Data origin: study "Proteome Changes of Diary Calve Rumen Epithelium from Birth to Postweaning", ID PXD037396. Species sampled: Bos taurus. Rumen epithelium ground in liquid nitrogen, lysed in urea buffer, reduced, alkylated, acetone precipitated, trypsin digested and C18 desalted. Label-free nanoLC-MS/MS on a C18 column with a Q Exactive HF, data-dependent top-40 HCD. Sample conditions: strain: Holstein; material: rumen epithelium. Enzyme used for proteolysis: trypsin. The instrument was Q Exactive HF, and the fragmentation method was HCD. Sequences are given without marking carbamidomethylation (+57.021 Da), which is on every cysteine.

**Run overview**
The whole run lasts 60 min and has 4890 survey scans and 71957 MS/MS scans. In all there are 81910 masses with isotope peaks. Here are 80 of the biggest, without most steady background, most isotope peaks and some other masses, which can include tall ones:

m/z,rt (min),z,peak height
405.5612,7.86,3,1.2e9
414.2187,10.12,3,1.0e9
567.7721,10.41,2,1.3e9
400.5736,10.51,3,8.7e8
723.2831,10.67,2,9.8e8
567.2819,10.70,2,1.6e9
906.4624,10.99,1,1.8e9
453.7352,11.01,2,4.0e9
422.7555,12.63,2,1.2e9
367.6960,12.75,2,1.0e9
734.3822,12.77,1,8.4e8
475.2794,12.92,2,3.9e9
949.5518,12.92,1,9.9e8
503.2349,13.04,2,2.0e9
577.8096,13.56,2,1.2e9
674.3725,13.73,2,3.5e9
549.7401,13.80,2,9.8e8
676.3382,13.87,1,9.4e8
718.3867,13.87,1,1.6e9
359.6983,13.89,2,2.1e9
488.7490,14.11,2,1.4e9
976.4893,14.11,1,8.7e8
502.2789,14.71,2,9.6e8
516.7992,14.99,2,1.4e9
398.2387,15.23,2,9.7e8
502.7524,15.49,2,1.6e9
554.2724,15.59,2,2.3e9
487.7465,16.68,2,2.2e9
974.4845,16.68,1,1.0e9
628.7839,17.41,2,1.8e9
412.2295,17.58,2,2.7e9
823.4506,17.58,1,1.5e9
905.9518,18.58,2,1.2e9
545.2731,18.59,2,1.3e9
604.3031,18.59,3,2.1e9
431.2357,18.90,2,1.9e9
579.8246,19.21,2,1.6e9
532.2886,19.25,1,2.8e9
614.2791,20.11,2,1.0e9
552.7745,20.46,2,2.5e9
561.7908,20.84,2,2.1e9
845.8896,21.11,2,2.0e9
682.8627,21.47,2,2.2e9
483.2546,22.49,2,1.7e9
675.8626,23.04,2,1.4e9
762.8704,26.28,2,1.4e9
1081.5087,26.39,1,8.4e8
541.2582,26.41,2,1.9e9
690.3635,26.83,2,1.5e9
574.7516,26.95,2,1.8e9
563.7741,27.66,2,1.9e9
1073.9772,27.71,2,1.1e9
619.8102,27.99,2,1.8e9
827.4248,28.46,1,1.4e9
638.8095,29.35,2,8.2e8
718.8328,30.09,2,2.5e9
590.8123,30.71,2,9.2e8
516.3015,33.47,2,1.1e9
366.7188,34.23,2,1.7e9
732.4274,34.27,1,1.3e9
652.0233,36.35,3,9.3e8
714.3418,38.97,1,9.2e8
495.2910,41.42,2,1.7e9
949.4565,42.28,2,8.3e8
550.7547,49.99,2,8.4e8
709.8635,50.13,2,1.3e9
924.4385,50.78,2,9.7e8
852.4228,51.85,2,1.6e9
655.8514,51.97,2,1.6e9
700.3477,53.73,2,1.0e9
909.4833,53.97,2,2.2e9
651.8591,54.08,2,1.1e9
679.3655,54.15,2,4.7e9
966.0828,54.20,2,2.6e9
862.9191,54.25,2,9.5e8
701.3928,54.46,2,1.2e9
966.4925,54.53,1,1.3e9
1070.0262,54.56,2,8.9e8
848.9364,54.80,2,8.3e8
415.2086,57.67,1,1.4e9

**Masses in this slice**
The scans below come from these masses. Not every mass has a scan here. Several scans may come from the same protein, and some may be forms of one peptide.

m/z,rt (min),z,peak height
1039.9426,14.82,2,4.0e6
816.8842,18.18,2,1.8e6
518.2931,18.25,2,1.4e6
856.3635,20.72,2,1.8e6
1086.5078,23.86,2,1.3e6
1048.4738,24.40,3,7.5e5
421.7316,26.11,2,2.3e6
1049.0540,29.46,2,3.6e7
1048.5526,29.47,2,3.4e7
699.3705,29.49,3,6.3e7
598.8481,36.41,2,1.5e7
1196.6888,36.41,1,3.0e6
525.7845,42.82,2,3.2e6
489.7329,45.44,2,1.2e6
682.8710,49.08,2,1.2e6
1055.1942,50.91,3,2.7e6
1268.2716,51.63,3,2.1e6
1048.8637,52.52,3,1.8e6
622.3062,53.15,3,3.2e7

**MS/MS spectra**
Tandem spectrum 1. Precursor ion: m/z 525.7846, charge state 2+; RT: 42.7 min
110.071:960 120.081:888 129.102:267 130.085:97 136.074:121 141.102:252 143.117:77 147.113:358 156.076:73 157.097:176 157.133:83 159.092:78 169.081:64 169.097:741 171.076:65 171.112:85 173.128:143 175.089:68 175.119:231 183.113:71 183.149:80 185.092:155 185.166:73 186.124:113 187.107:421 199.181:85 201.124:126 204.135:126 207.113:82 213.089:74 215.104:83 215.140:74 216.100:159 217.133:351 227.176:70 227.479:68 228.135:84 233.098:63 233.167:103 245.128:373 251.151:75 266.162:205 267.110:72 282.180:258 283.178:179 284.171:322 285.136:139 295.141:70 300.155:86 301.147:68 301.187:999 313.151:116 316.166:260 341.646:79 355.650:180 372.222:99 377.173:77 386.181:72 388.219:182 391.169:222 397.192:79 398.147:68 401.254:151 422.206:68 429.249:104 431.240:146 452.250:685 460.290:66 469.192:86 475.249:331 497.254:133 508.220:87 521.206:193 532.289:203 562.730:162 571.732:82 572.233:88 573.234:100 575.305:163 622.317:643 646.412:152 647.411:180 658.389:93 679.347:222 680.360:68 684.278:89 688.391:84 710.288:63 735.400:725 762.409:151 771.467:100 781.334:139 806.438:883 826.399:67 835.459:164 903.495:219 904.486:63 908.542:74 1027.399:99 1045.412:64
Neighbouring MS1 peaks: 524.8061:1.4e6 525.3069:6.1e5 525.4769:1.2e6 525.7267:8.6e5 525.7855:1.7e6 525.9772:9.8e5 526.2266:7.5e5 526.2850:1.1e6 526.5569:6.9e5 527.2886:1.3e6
Interpretation: FPALFSSPGK
How sure: very high
From: AHNAK nucleoprotein 2 (AHNAK2, A0A3Q1MK97)
What each peak is:
147.113: y1
204.135: y2
301.187: y3
388.219: y4
475.249: y5
622.317: y6
735.400: y7
806.438: y8
903.495: y9
452.250: y9(2+)
245.128: b2
316.166: b3
429.249: b4
129.102: y1-H2O
130.085: y1-NH3
186.124: y2-H2O
187.107: y2-NH3
283.178: y3-H2O
217.133: a2
401.254: a4
141.102: internal PA-CO
169.097: internal PA
282.180: internal PAL
120.081: imm. F
Looks chimeric with: PSQMEHAMETMM(ox)FTFHK, 4+, precursor 525.48. Ions: b2 185.092, y2 284.171, b3 313.151, y3 431.240, y4 532.289, b5 573.234, b6 710.288, b7 781.334

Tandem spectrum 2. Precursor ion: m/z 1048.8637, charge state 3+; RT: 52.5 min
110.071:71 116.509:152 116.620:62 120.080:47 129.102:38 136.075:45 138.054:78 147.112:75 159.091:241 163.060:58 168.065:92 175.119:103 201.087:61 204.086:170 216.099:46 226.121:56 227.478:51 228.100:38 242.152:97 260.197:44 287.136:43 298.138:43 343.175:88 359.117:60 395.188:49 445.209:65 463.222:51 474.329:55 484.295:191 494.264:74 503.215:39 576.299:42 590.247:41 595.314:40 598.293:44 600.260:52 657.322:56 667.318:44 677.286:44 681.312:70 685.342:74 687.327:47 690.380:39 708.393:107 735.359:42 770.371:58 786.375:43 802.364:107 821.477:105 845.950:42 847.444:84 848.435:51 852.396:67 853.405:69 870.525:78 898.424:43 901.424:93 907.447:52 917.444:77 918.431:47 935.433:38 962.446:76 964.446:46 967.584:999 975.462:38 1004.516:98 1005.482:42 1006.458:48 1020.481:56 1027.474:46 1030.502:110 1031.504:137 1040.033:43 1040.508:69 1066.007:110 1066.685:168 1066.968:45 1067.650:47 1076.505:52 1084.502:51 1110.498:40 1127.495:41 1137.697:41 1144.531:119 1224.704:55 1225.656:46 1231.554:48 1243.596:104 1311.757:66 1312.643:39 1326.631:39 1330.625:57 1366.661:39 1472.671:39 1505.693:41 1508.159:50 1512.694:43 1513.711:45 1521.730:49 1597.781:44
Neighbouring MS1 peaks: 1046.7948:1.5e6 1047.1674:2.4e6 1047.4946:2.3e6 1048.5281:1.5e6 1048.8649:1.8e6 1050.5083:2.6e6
Interpretation: VGWPGTSSGSLDVSSSQAESSAVPPEAVTLIK at M+1
How sure: high
From: AHNAK nucleoprotein 2 (AHNAK2, A0A3Q1MK97)
What each peak is:
147.112: y1
260.197: y2
474.329: y4
870.525: y8
967.584: y9
484.295: y9(2+)
1137.697: y11
1224.704: y12
1311.757: y13
343.175: b3
598.293: b6
685.342: b7
1144.531: b12
1243.596: b13
1330.625: b14
667.318: b7-H2O
129.102: a2
287.136: internal SQA
298.138: internal PEA
494.264: internal PPEAV
159.091: imm. W

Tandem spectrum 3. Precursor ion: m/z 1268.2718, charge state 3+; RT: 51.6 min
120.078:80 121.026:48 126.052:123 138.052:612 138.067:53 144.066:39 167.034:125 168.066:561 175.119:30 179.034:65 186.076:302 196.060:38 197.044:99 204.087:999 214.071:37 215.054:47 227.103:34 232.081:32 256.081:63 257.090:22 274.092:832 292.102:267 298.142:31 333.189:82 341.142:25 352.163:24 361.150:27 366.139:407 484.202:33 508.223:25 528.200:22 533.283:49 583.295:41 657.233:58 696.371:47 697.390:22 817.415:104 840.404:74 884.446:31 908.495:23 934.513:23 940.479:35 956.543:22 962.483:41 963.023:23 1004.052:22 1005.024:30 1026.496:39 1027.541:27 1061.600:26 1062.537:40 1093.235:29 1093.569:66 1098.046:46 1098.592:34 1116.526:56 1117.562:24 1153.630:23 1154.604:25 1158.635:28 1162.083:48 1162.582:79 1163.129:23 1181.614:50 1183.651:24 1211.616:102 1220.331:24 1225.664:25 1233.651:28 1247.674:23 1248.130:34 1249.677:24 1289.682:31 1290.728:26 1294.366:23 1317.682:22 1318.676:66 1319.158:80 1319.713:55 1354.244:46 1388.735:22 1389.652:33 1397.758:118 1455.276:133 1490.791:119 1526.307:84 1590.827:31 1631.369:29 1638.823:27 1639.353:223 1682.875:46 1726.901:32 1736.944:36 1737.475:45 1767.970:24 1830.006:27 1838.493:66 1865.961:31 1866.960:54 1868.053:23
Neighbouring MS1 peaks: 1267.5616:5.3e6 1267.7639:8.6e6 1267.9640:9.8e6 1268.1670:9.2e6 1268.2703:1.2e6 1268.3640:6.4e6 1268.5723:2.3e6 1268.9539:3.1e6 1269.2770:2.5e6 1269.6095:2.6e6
Interpretation: FGFSSPEAADSAVDVQAAERPPALCLPSDAQGLDSAR
How sure: high
From: AHNAK nucleoprotein 2 (AHNAK2, A0A3Q1MK97)
What each peak is:
175.119: y1
333.189: y3
817.415: y8
1116.526: y11
1389.652: y13
884.446: y17(2+)
962.483: y18(2+)
1062.537: y20(2+)
1098.046: y21(2+)
1162.083: y22(2+)
1211.616: y23(2+)
1318.676: y25(2+)
352.163: b3
508.223: b5-H2O
120.078: imm. F
1162.582: y22(2+) 13C

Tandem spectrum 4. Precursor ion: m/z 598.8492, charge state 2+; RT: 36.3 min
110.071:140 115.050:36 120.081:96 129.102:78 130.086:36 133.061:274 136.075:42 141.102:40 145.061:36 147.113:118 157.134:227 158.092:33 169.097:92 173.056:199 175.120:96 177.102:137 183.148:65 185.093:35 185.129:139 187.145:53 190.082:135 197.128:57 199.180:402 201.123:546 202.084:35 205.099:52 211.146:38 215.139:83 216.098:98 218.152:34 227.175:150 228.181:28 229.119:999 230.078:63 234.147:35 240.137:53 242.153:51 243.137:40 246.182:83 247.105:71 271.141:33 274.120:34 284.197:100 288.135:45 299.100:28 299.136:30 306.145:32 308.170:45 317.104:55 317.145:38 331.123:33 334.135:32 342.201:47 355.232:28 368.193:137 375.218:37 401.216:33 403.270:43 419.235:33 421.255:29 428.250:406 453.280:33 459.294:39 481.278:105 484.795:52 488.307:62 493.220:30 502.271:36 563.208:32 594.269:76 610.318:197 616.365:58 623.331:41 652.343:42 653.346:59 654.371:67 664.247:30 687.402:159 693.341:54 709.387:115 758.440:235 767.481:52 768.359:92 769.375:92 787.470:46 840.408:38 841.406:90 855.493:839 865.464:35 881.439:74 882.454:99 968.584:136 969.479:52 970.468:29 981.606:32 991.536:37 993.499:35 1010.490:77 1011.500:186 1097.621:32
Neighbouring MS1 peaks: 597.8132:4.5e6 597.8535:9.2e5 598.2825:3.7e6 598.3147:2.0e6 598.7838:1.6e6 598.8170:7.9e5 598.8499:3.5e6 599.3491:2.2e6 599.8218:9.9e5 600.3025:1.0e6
Interpretation: VELPAAQLEVK
How sure: very high
From: AHNAK nucleoprotein 2 (AHNAK2, A0A3Q1MK97)
What each peak is:
147.113: y1
246.182: y2
375.218: y3
488.307: y4
616.365: y5
687.402: y6
758.440: y7
855.493: y8
428.250: y8(2+)
968.584: y9
484.795: y9(2+)
1097.621: y10
229.119: b2
342.201: b3
709.387: b7
129.102: y1-H2O
130.086: y1-NH3
201.123: a2
271.141: internal AAQ
368.193: internal PAAQ
481.278: internal PAAQL
610.318: internal PAAQLE

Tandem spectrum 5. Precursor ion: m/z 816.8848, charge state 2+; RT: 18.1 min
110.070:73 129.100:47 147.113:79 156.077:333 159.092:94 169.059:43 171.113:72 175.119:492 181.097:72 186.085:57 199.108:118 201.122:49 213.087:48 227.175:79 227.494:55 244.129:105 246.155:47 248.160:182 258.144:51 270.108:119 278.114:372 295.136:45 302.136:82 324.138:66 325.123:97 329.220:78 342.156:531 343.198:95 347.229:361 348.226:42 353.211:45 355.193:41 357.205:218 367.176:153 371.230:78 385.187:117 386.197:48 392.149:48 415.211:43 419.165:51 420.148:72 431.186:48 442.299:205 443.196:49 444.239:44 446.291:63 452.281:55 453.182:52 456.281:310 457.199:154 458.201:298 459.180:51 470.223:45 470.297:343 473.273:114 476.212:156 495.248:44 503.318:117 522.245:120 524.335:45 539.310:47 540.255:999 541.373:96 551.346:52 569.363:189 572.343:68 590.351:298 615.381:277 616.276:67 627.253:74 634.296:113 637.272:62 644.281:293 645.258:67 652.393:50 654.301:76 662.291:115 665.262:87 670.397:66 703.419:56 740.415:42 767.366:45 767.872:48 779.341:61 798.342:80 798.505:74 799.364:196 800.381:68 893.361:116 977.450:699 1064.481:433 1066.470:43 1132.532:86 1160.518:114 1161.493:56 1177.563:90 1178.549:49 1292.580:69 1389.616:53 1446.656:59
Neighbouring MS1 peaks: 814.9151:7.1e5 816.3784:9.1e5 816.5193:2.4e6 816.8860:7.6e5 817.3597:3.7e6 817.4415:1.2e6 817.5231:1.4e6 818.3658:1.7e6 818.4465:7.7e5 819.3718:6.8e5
Interpretation: GQGPDLSPTSTDTEAR at M+1
How sure: very high
From: AHNAK nucleoprotein 2 (AHNAK2, A0A3Q1MK97)
What each peak is:
175.119: y1
246.155: y2
779.341: y7
977.450: y9
1064.481: y10
1177.563: y11
1292.580: y12
1389.616: y13
1446.656: y14
186.085: b2
1160.518: y11-NH3
169.059: b2-NH3

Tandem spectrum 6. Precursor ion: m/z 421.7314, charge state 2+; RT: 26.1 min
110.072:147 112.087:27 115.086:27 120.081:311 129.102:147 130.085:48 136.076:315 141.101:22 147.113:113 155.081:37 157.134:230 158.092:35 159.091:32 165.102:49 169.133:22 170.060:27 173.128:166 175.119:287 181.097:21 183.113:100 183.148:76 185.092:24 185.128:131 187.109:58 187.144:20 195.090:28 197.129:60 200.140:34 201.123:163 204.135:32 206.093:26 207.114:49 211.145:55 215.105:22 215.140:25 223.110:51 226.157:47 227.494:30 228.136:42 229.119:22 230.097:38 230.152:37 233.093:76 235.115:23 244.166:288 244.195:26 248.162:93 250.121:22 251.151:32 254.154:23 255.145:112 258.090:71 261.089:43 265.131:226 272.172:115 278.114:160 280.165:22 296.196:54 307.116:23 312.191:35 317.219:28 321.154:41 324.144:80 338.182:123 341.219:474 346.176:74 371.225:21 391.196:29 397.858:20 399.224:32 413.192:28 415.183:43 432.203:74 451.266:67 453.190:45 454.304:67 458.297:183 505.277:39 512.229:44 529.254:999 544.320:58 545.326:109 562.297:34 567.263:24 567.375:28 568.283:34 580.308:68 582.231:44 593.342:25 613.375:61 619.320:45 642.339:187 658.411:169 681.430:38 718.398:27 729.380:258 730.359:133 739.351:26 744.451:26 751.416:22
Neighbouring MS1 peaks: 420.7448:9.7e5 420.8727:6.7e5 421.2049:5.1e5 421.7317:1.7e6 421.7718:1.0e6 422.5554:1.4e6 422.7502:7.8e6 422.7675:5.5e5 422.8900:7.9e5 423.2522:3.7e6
Interpretation: LSLPCPR
How sure: very high
From: AHNAK nucleoprotein 2 (AHNAK2, A0A3Q1MK97)
What each peak is:
175.119: y1
272.172: y2
432.203: y3
529.254: y4
265.131: y4(2+)
642.339: y5
201.123: b2
158.092: y1-NH3
255.145: y2-NH3
512.229: y4-NH3
183.113: b2-H2O
296.196: b3-H2O
173.128: a2
112.087: imm. R-NH3
Looks chimeric with: WHEEVEIYR, 3+, precursor 420.87. Ions: b2 324.144, y2 338.182, y3 451.266, b3 453.190, y4 580.308, b4 582.231

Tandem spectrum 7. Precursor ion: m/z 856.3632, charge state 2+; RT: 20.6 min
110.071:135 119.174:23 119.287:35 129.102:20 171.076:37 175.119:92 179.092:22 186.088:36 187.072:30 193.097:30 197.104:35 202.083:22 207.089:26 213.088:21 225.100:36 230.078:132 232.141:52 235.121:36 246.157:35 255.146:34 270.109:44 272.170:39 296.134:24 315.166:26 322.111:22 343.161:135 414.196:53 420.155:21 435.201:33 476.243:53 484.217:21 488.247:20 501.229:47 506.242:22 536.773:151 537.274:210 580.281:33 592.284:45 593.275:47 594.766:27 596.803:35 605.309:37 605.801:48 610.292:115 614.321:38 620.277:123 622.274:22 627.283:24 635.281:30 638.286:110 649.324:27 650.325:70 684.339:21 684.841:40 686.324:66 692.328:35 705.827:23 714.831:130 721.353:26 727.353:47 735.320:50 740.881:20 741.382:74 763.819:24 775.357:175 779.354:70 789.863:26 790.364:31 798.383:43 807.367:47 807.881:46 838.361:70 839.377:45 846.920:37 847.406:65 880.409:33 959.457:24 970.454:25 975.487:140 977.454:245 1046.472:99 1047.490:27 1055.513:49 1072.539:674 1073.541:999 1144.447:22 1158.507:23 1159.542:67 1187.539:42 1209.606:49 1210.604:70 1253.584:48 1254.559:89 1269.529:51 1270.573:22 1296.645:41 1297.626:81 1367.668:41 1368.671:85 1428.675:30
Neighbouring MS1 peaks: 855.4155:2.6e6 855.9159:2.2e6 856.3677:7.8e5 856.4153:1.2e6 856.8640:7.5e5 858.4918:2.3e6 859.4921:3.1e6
Interpretation: GQGPDLS(ph)PTSTDTEAR
How sure: very high
From: AHNAK nucleoprotein 2 (AHNAK2, A0A3Q1MK97)
What each peak is:
175.119: y1
246.157: y2
476.243: y4
692.328: y6
779.354: y7
880.409: y8
977.454: y9
1144.447: y10
735.320: y13(2+)
763.819: y14(2+)
186.088: b2
959.457: y9-H2O
1046.472: y10-H3PO4
1159.542: y11-H3PO4
580.281: y11-H3PO4(2+)
620.277: y11-H2O(2+)
686.324: y13-H3PO4(2+)
1428.675: y14-H3PO4
714.831: y14-H3PO4(2+)
225.100: b3-H2O
807.367: precursor-H3PO4(2+)

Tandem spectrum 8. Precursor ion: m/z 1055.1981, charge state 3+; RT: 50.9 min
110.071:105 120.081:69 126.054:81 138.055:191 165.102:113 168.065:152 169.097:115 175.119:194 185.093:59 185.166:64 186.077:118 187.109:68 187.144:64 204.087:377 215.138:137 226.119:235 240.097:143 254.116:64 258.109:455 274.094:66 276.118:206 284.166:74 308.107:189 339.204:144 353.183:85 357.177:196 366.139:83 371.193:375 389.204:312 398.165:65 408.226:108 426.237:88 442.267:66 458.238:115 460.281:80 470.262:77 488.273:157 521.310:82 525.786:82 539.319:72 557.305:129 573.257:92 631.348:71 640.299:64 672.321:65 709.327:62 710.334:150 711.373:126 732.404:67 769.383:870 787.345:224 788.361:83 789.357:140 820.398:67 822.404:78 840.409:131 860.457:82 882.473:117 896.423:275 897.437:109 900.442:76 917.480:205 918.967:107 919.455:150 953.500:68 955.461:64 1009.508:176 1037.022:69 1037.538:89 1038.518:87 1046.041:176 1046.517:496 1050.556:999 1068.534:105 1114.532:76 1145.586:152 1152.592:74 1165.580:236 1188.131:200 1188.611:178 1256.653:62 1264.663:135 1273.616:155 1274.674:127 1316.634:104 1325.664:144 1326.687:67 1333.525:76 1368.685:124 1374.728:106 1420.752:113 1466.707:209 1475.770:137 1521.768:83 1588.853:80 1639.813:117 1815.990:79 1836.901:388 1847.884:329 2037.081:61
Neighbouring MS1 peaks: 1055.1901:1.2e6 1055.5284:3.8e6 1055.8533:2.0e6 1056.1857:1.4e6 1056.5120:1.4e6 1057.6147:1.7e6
Interpretation: SSTLVEGDPQLSLPSSVSDVDPALPDVSSHK
How sure: very high
From: AHNAK nucleoprotein 2 (AHNAK2, A0A3Q1MK97)
What each peak is:
458.238: y4
557.305: y5
672.321: y6
769.383: y7
882.473: y8
953.500: y9
1050.556: y10
525.786: y10(2+)
1165.580: y11
1264.663: y12
1466.707: y14
1836.901: y18
918.967: y18(2+)
1188.131: y23(2+)
276.118: b3
389.204: b4
488.273: b5
789.357: b8
258.109: b3-H2O
371.193: b4-H2O
470.262: b5-H2O
460.281: a5
339.204: internal PQL
398.165: internal GDPQ
426.237: internal PQLS
442.267: internal QLSL
539.319: internal PQLSL
110.071: imm. H

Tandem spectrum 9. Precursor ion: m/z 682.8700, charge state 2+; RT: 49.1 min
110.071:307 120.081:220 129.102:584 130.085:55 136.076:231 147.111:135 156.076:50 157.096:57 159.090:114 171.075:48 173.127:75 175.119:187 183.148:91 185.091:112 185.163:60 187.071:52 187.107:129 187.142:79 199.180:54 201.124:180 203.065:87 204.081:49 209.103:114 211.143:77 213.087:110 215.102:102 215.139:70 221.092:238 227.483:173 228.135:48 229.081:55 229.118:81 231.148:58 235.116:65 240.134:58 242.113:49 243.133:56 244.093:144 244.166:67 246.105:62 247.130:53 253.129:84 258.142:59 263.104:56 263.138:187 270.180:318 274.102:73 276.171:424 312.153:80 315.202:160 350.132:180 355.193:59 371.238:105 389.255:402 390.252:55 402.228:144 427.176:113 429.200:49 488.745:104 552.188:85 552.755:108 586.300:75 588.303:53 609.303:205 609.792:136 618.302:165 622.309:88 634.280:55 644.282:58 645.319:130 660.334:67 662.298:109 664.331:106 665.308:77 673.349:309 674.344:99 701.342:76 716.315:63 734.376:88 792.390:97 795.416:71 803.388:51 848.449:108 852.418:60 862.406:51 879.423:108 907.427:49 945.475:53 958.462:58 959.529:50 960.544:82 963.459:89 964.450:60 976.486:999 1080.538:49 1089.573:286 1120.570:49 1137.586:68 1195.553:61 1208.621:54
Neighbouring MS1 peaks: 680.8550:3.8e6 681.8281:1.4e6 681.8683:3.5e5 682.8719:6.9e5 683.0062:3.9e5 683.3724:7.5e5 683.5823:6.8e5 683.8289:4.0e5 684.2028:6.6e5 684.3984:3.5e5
Interpretation: FKLPSFGWSPAK
How sure: very high
From: AHNAK nucleoprotein 2 (AHNAK2, A0A3Q1MK97)
What each peak is:
147.111: y1
315.202: y3
402.228: y4
588.303: y5
645.319: y6
792.390: y7
879.423: y8
976.486: y9
488.745: y9(2+)
1089.573: y10
276.171: b2
389.255: b3
129.102: y1-H2O
130.085: y1-NH3
201.124: y2-NH3
862.406: y8-NH3
958.462: y9-H2O
371.238: b3-H2O
945.475: b8-H2O
674.344: precursor-NH3(2+)
120.081: imm. F
159.090: imm. W

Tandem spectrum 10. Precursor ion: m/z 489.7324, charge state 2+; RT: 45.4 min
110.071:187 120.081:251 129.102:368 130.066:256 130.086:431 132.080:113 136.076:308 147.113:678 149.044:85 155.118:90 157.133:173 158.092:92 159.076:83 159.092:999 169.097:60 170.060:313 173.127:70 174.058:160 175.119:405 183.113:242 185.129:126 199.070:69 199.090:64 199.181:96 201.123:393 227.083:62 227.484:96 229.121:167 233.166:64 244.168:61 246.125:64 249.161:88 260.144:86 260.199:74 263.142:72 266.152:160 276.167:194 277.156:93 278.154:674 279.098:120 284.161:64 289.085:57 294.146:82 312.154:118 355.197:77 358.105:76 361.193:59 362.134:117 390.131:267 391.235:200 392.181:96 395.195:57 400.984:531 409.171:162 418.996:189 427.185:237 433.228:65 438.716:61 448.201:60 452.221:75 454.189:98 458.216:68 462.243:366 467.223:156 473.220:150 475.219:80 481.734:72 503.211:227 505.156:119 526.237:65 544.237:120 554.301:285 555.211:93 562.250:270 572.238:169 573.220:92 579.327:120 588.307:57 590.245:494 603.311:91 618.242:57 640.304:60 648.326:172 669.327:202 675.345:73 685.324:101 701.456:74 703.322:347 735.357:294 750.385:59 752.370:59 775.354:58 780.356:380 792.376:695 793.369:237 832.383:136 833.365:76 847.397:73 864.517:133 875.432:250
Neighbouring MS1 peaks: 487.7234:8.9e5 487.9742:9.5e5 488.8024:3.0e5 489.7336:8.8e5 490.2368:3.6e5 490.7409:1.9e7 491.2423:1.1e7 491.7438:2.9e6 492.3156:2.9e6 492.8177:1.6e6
Interpretation: WGSWWTR
How sure: very high
From: AHNAK nucleoprotein 2 (AHNAK2, A0A3Q1MK97)
What each peak is:
175.119: y1
276.167: y2
462.243: y3
648.326: y4
735.357: y5
792.376: y6
158.092: y1-NH3
775.354: y6-NH3
159.092: imm. W

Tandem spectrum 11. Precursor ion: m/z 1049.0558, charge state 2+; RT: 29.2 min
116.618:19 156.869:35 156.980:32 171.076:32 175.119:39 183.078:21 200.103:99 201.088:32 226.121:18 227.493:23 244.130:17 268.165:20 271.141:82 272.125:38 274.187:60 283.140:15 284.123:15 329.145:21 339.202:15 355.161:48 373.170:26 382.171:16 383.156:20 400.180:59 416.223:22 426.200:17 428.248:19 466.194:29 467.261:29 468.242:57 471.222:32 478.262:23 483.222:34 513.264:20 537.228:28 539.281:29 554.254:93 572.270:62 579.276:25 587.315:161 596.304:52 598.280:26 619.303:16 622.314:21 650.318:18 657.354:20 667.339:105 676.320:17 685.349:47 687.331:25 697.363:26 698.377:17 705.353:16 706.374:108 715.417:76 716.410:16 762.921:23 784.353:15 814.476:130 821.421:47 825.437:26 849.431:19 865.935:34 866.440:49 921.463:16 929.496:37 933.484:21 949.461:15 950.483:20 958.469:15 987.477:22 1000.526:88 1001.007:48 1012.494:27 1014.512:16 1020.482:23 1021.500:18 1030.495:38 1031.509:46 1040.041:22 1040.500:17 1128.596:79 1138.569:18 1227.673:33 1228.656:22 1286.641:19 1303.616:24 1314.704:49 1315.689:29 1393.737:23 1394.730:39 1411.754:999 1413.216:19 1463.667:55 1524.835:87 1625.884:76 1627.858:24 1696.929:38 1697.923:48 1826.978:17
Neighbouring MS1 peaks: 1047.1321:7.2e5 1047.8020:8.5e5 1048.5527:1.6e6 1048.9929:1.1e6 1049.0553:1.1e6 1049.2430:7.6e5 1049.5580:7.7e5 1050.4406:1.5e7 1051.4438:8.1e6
Interpretation: AQAEATLPSVQADVKPSEVR at M+1
How sure: very high
From: AHNAK nucleoprotein 2 (AHNAK2, A0A3Q1MK97)
What each peak is:
175.119: y1
274.187: y2
587.315: y5
715.417: y6
814.476: y7
929.496: y8
1000.526: y9
1128.596: y10
1227.673: y11
1314.704: y12
1411.754: y13
706.374: y13(2+)
1524.835: y14
762.921: y14(2+)
1625.884: y15
1696.929: y16
200.103: b2
271.141: b3
400.180: b4
471.222: b5
572.270: b6
685.349: b7
698.377: y6-NH3
1393.737: y13-H2O
1394.730: y13-NH3
697.363: y13-H2O(2+)
183.078: b2-NH3
382.171: b4-H2O
383.156: b4-NH3
554.254: b6-H2O
667.339: b7-H2O
950.483: b10-H2O
657.354: a7
1040.041: precursor-NH3(2+)
201.088: internal AE
272.125: internal AEA
329.145: internal QAE
373.170: internal AEAT
598.280: internal PSVQAD
1697.923: y16 13C

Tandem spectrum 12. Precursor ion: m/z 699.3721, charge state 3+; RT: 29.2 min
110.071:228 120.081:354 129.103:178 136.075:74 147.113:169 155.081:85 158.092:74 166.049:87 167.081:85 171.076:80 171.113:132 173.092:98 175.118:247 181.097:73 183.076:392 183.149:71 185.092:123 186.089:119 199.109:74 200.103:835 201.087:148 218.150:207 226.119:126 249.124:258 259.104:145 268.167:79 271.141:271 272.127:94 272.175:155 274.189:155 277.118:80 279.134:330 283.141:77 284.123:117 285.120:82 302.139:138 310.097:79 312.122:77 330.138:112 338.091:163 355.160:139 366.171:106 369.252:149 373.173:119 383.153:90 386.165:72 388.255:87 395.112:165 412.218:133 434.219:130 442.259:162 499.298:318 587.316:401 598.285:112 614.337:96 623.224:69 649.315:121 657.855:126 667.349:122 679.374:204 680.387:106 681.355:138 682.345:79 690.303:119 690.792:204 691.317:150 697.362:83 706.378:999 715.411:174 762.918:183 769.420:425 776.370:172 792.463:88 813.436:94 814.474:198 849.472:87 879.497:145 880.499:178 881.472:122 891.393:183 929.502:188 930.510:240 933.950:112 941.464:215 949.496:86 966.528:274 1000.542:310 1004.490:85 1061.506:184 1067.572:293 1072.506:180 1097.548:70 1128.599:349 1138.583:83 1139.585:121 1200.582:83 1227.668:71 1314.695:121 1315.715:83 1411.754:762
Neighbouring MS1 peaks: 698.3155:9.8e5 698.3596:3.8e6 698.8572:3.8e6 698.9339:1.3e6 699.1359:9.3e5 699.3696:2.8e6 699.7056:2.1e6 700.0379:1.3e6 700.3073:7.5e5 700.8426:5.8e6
Interpretation: AQAEATLPSVQADVKPSEVR
How sure: very high
From: AHNAK nucleoprotein 2 (AHNAK2, A0A3Q1MK97)
What each peak is:
175.118: y1
274.189: y2
587.316: y5
715.411: y6
814.474: y7
929.502: y8
1000.542: y9
1128.599: y10
1227.668: y11
614.337: y11(2+)
1314.695: y12
657.855: y12(2+)
1411.754: y13
706.378: y13(2+)
762.918: y14(2+)
813.436: y15(2+)
200.103: b2
271.141: b3
158.092: y1-NH3
183.076: b2-NH3
383.153: b4-NH3
667.349: b7-H2O
373.173: internal AEAT
412.218: internal PSVQ
598.285: internal PSVQAD
Looks chimeric with: GSNATSSLYQAVAK, 2+, precursor 698.86. Ions: y1 147.113, y2 218.150, b3 259.104, b4 330.138, y4 388.255, y6 679.374, y7 792.463, y8 879.497, y9 966.528, y10 1067.572

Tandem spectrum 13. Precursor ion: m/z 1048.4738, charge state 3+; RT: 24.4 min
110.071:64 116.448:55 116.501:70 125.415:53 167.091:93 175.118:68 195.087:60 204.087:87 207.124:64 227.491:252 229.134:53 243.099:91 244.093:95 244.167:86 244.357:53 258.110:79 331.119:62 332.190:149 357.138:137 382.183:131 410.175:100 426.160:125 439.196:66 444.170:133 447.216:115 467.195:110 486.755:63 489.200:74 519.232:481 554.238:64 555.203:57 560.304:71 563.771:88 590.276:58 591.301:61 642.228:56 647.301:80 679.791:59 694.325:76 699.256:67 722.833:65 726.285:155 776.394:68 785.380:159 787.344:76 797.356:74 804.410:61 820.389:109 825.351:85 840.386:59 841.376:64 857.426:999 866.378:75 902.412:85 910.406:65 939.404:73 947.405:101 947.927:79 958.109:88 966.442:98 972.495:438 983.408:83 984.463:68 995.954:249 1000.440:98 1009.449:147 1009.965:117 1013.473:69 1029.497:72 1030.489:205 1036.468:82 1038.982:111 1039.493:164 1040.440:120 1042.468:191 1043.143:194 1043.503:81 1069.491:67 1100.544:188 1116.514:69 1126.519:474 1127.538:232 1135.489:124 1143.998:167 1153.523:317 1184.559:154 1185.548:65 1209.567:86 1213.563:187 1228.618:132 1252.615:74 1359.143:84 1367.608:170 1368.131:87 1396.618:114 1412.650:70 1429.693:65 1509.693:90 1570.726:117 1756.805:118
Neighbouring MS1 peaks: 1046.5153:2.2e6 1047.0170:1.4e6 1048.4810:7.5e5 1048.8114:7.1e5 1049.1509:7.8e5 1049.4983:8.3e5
Interpretation: SQGHGSGDVSAGLPHGEGTAQSPGDPLQPSCR
How sure: very high
From: AHNAK nucleoprotein 2 (AHNAK2, A0A3Q1MK97)
What each peak is:
175.118: y1
519.232: y4
647.301: y5
857.426: y7
1029.497: y9
1126.519: y10
563.771: y10(2+)
1213.563: y11
1412.650: y13
1570.726: y15
1756.805: y17
995.954: y19(2+)
1116.514: y22(2+)
1209.567: y24(2+)
1367.608: y28(2+)
410.175: b4
467.195: b5
554.238: b6
726.285: b8
825.351: b9
983.408: b11
1040.440: b12
1153.523: b13
694.325: b15(2+)
722.833: b16(2+)
787.344: b17(2+)
866.378: b19(2+)
1009.449: b22(2+)
1143.998: b25(2+)
841.376: y16-H2O(2+)
1043.503: y20-H2O(2+)
1000.440: b22-H2O(2+)
1135.489: b25-NH3(2+)
1396.618: b30-NH3(2+)
382.183: a4
797.356: a9
1042.468: precursor-H2O(3+)
167.091: internal GH-CO
195.087: internal GH
244.093: internal GEG
357.138: internal SPGD
110.071: imm. H

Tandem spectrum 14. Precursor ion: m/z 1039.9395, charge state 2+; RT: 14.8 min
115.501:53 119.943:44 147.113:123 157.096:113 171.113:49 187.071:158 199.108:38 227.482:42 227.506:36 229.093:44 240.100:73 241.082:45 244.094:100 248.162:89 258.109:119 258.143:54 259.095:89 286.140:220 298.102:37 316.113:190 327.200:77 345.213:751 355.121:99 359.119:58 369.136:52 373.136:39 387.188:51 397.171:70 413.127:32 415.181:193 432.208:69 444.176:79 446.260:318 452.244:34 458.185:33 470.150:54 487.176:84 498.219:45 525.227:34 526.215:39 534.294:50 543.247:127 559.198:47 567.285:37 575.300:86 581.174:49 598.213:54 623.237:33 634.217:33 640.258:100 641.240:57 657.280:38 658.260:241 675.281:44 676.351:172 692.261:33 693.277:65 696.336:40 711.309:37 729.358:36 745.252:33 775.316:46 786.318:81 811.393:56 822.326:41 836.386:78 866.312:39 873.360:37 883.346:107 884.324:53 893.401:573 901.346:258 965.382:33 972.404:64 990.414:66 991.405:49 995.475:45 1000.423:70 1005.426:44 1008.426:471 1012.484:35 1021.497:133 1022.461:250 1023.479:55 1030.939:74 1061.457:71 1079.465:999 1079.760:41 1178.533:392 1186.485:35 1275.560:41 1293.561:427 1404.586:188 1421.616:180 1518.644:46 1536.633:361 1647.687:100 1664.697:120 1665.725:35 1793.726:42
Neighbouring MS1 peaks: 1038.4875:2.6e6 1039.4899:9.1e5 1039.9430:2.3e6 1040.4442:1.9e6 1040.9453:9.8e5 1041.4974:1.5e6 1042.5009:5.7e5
Interpretation: VGEEQDQDVADGCTETPTK
How sure: very high
From: AHNAK nucleoprotein 2 (AHNAK2, A0A3Q1MK97)
What each peak is:
147.113: y1
248.162: y2
345.213: y3
446.260: y4
575.300: y5
676.351: y6
836.386: y7
893.401: y8
1008.426: y9
1079.465: y10
1178.533: y11
1293.561: y12
1421.616: y13
711.309: y13(2+)
1536.633: y14
1664.697: y15
1793.726: y16
990.414: y18(2+)
157.096: b2
286.140: b3
415.181: b4
543.247: b5
658.260: b6
786.318: b7
901.346: b8
1000.423: b9
1186.485: b11
327.200: y3-H2O
991.405: y9-NH3
1061.457: y10-H2O
1275.560: y12-H2O
1404.586: y13-NH3
1518.644: y14-H2O
1647.687: y15-NH3
397.171: b4-H2O
525.227: b5-H2O
526.215: b5-NH3
640.258: b6-H2O
641.240: b6-NH3
883.346: b8-H2O
884.324: b8-NH3
258.143: a3
387.188: a4
873.360: a8
1030.939: precursor-H2O(2+)
171.113: internal VA
187.071: internal GE
199.108: internal TP
240.100: internal EQ-H2O
244.094: internal QD
258.109: internal EQ
298.102: internal GEE-H2O
316.113: internal GEE
359.119: internal DQD
373.136: internal EQD
458.185: internal DQDV
487.176: internal QDQD

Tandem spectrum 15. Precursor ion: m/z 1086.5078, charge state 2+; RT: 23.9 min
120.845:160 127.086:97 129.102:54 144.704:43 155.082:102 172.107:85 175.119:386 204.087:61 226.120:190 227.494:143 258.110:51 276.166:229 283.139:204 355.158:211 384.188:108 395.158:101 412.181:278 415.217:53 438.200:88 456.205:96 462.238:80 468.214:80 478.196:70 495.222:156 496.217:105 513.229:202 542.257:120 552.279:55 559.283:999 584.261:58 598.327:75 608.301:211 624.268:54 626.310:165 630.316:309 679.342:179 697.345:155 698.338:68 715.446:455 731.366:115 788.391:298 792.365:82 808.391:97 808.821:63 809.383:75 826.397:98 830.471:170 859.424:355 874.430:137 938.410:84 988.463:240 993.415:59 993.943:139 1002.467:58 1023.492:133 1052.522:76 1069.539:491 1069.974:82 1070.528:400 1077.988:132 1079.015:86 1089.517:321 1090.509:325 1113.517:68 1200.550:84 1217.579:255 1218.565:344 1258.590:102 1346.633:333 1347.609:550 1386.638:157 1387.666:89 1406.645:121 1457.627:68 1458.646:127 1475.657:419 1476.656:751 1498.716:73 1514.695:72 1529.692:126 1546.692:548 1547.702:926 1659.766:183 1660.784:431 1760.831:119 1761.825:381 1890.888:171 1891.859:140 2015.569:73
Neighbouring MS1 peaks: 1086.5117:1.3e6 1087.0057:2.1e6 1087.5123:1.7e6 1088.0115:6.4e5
Interpretation: GPQETLAEEQTEAGTAPGETR
How sure: very high
From: AHNAK nucleoprotein 2 (AHNAK2, A0A3Q1MK97)
What each peak is:
175.119: y1
276.166: y2
462.238: y4
559.283: y5
630.316: y6
731.366: y7
788.391: y8
859.424: y9
988.463: y10
1089.517: y11
1217.579: y12
1346.633: y13
1475.657: y14
1546.692: y15
1659.766: y16
1760.831: y17
155.082: b2
283.139: b3
412.181: b4
513.229: b5
626.310: b6
697.345: b7
826.397: b8
542.257: y5-NH3
1200.550: y12-NH3
1457.627: y14-H2O
1458.646: y14-NH3
1529.692: y15-NH3
395.158: b4-NH3
495.222: b5-H2O
608.301: b6-H2O
679.342: b7-H2O
808.391: b8-H2O
809.383: b8-NH3
938.410: b9-NH3
127.086: a2
384.188: a4
1077.988: precursor-NH3(2+)
226.120: internal PQ
355.158: internal PQE
415.217: internal ETLA
456.205: internal PQET
1547.702: y15 13C

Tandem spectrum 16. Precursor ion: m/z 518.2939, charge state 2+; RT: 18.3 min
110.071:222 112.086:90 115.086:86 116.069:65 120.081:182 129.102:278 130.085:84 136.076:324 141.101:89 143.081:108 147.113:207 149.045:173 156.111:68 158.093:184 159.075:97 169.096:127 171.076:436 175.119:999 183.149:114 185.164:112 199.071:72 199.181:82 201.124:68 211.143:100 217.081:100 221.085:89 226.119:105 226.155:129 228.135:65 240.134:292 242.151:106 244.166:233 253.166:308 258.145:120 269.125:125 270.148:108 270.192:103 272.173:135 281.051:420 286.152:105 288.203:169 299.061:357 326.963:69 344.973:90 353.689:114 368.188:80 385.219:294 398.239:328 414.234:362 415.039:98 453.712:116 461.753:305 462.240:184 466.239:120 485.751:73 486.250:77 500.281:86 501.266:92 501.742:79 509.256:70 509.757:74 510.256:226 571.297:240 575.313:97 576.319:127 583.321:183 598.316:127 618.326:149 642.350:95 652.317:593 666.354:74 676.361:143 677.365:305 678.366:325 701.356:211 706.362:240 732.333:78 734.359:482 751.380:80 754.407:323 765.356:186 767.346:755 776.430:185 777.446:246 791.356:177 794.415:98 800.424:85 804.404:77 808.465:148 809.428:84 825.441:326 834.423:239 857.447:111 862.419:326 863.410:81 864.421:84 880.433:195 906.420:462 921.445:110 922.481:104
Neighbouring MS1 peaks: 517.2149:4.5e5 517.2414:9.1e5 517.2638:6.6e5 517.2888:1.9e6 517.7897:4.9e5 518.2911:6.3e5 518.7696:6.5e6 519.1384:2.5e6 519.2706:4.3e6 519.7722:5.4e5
Interpretation: LPAGVAEPGPK
How sure: high
From: AHNAK nucleoprotein 2 (AHNAK2, A0A3Q1MK97)
What each peak is:
147.113: y1
244.166: y2
398.239: y4
598.316: y6
754.407: y8
825.441: y9
461.753: y10(2+)
211.143: b2
129.102: y1-H2O
130.085: y1-NH3
226.155: y2-H2O
510.256: y5-NH3
183.149: a2
Looks chimeric with: IRDWYQR, 2+, precursor 518.77. Ions: y1 175.119, b2 270.192, b3 385.219, y3 466.239, b4 571.297, y4 652.317, b5 734.359, y5 767.346, b6 862.419

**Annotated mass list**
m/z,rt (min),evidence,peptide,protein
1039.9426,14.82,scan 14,VGEEQDQDVADGCTETPTK,AHNAK2
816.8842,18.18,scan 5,GQGPDLSPTSTDTEAR at M+1,AHNAK2
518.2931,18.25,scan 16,LPAGVAEPGPK,AHNAK2
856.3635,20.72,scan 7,GQGPDLS(ph)PTSTDTEAR,AHNAK2
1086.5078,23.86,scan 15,GPQETLAEEQTEAGTAPGETR,AHNAK2
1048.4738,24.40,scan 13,SQGHGSGDVSAGLPHGEGTAQSPGDPLQPSCR,AHNAK2
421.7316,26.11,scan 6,LSLPCPR,AHNAK2
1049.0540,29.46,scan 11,AQAEATLPSVQADVKPSEVR at M+1,AHNAK2
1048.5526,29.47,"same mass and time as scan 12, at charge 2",AQAEATLPSVQADVKPSEVR,AHNAK2
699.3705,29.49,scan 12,AQAEATLPSVQADVKPSEVR,AHNAK2
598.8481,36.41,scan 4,VELPAAQLEVK,AHNAK2
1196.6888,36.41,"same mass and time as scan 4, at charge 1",VELPAAQLEVK,AHNAK2
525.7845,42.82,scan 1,FPALFSSPGK,AHNAK2
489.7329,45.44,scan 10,WGSWWTR,AHNAK2
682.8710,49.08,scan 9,FKLPSFGWSPAK,AHNAK2
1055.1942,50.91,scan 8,SSTLVEGDPQLSLPSSVSDVDPALPDVSSHK,AHNAK2
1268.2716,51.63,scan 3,FGFSSPEAADSAVDVQAAERPPALCLPSDAQGLDSAR,AHNAK2
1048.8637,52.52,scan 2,VGWPGTSSGSLDVSSSQAESSAVPPEAVTLIK at M+1,AHNAK2
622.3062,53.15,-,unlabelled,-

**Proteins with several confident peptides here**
- Scans 1, 2, 3, 4, 5, 6, 7, 8, 9, 10, 11, 12, 13, 14, 15 and 16: 14 peptides of AHNAK nucleoprotein 2 (AHNAK2, A0A3Q1MK97). These scans cover residues 94-123, 178-193, 293-313, 379-385, 452-463, 532-551, 888-898, 4887-4896, 4900-4969, 5036-5072 and 5080-5111 of its 5697 residues.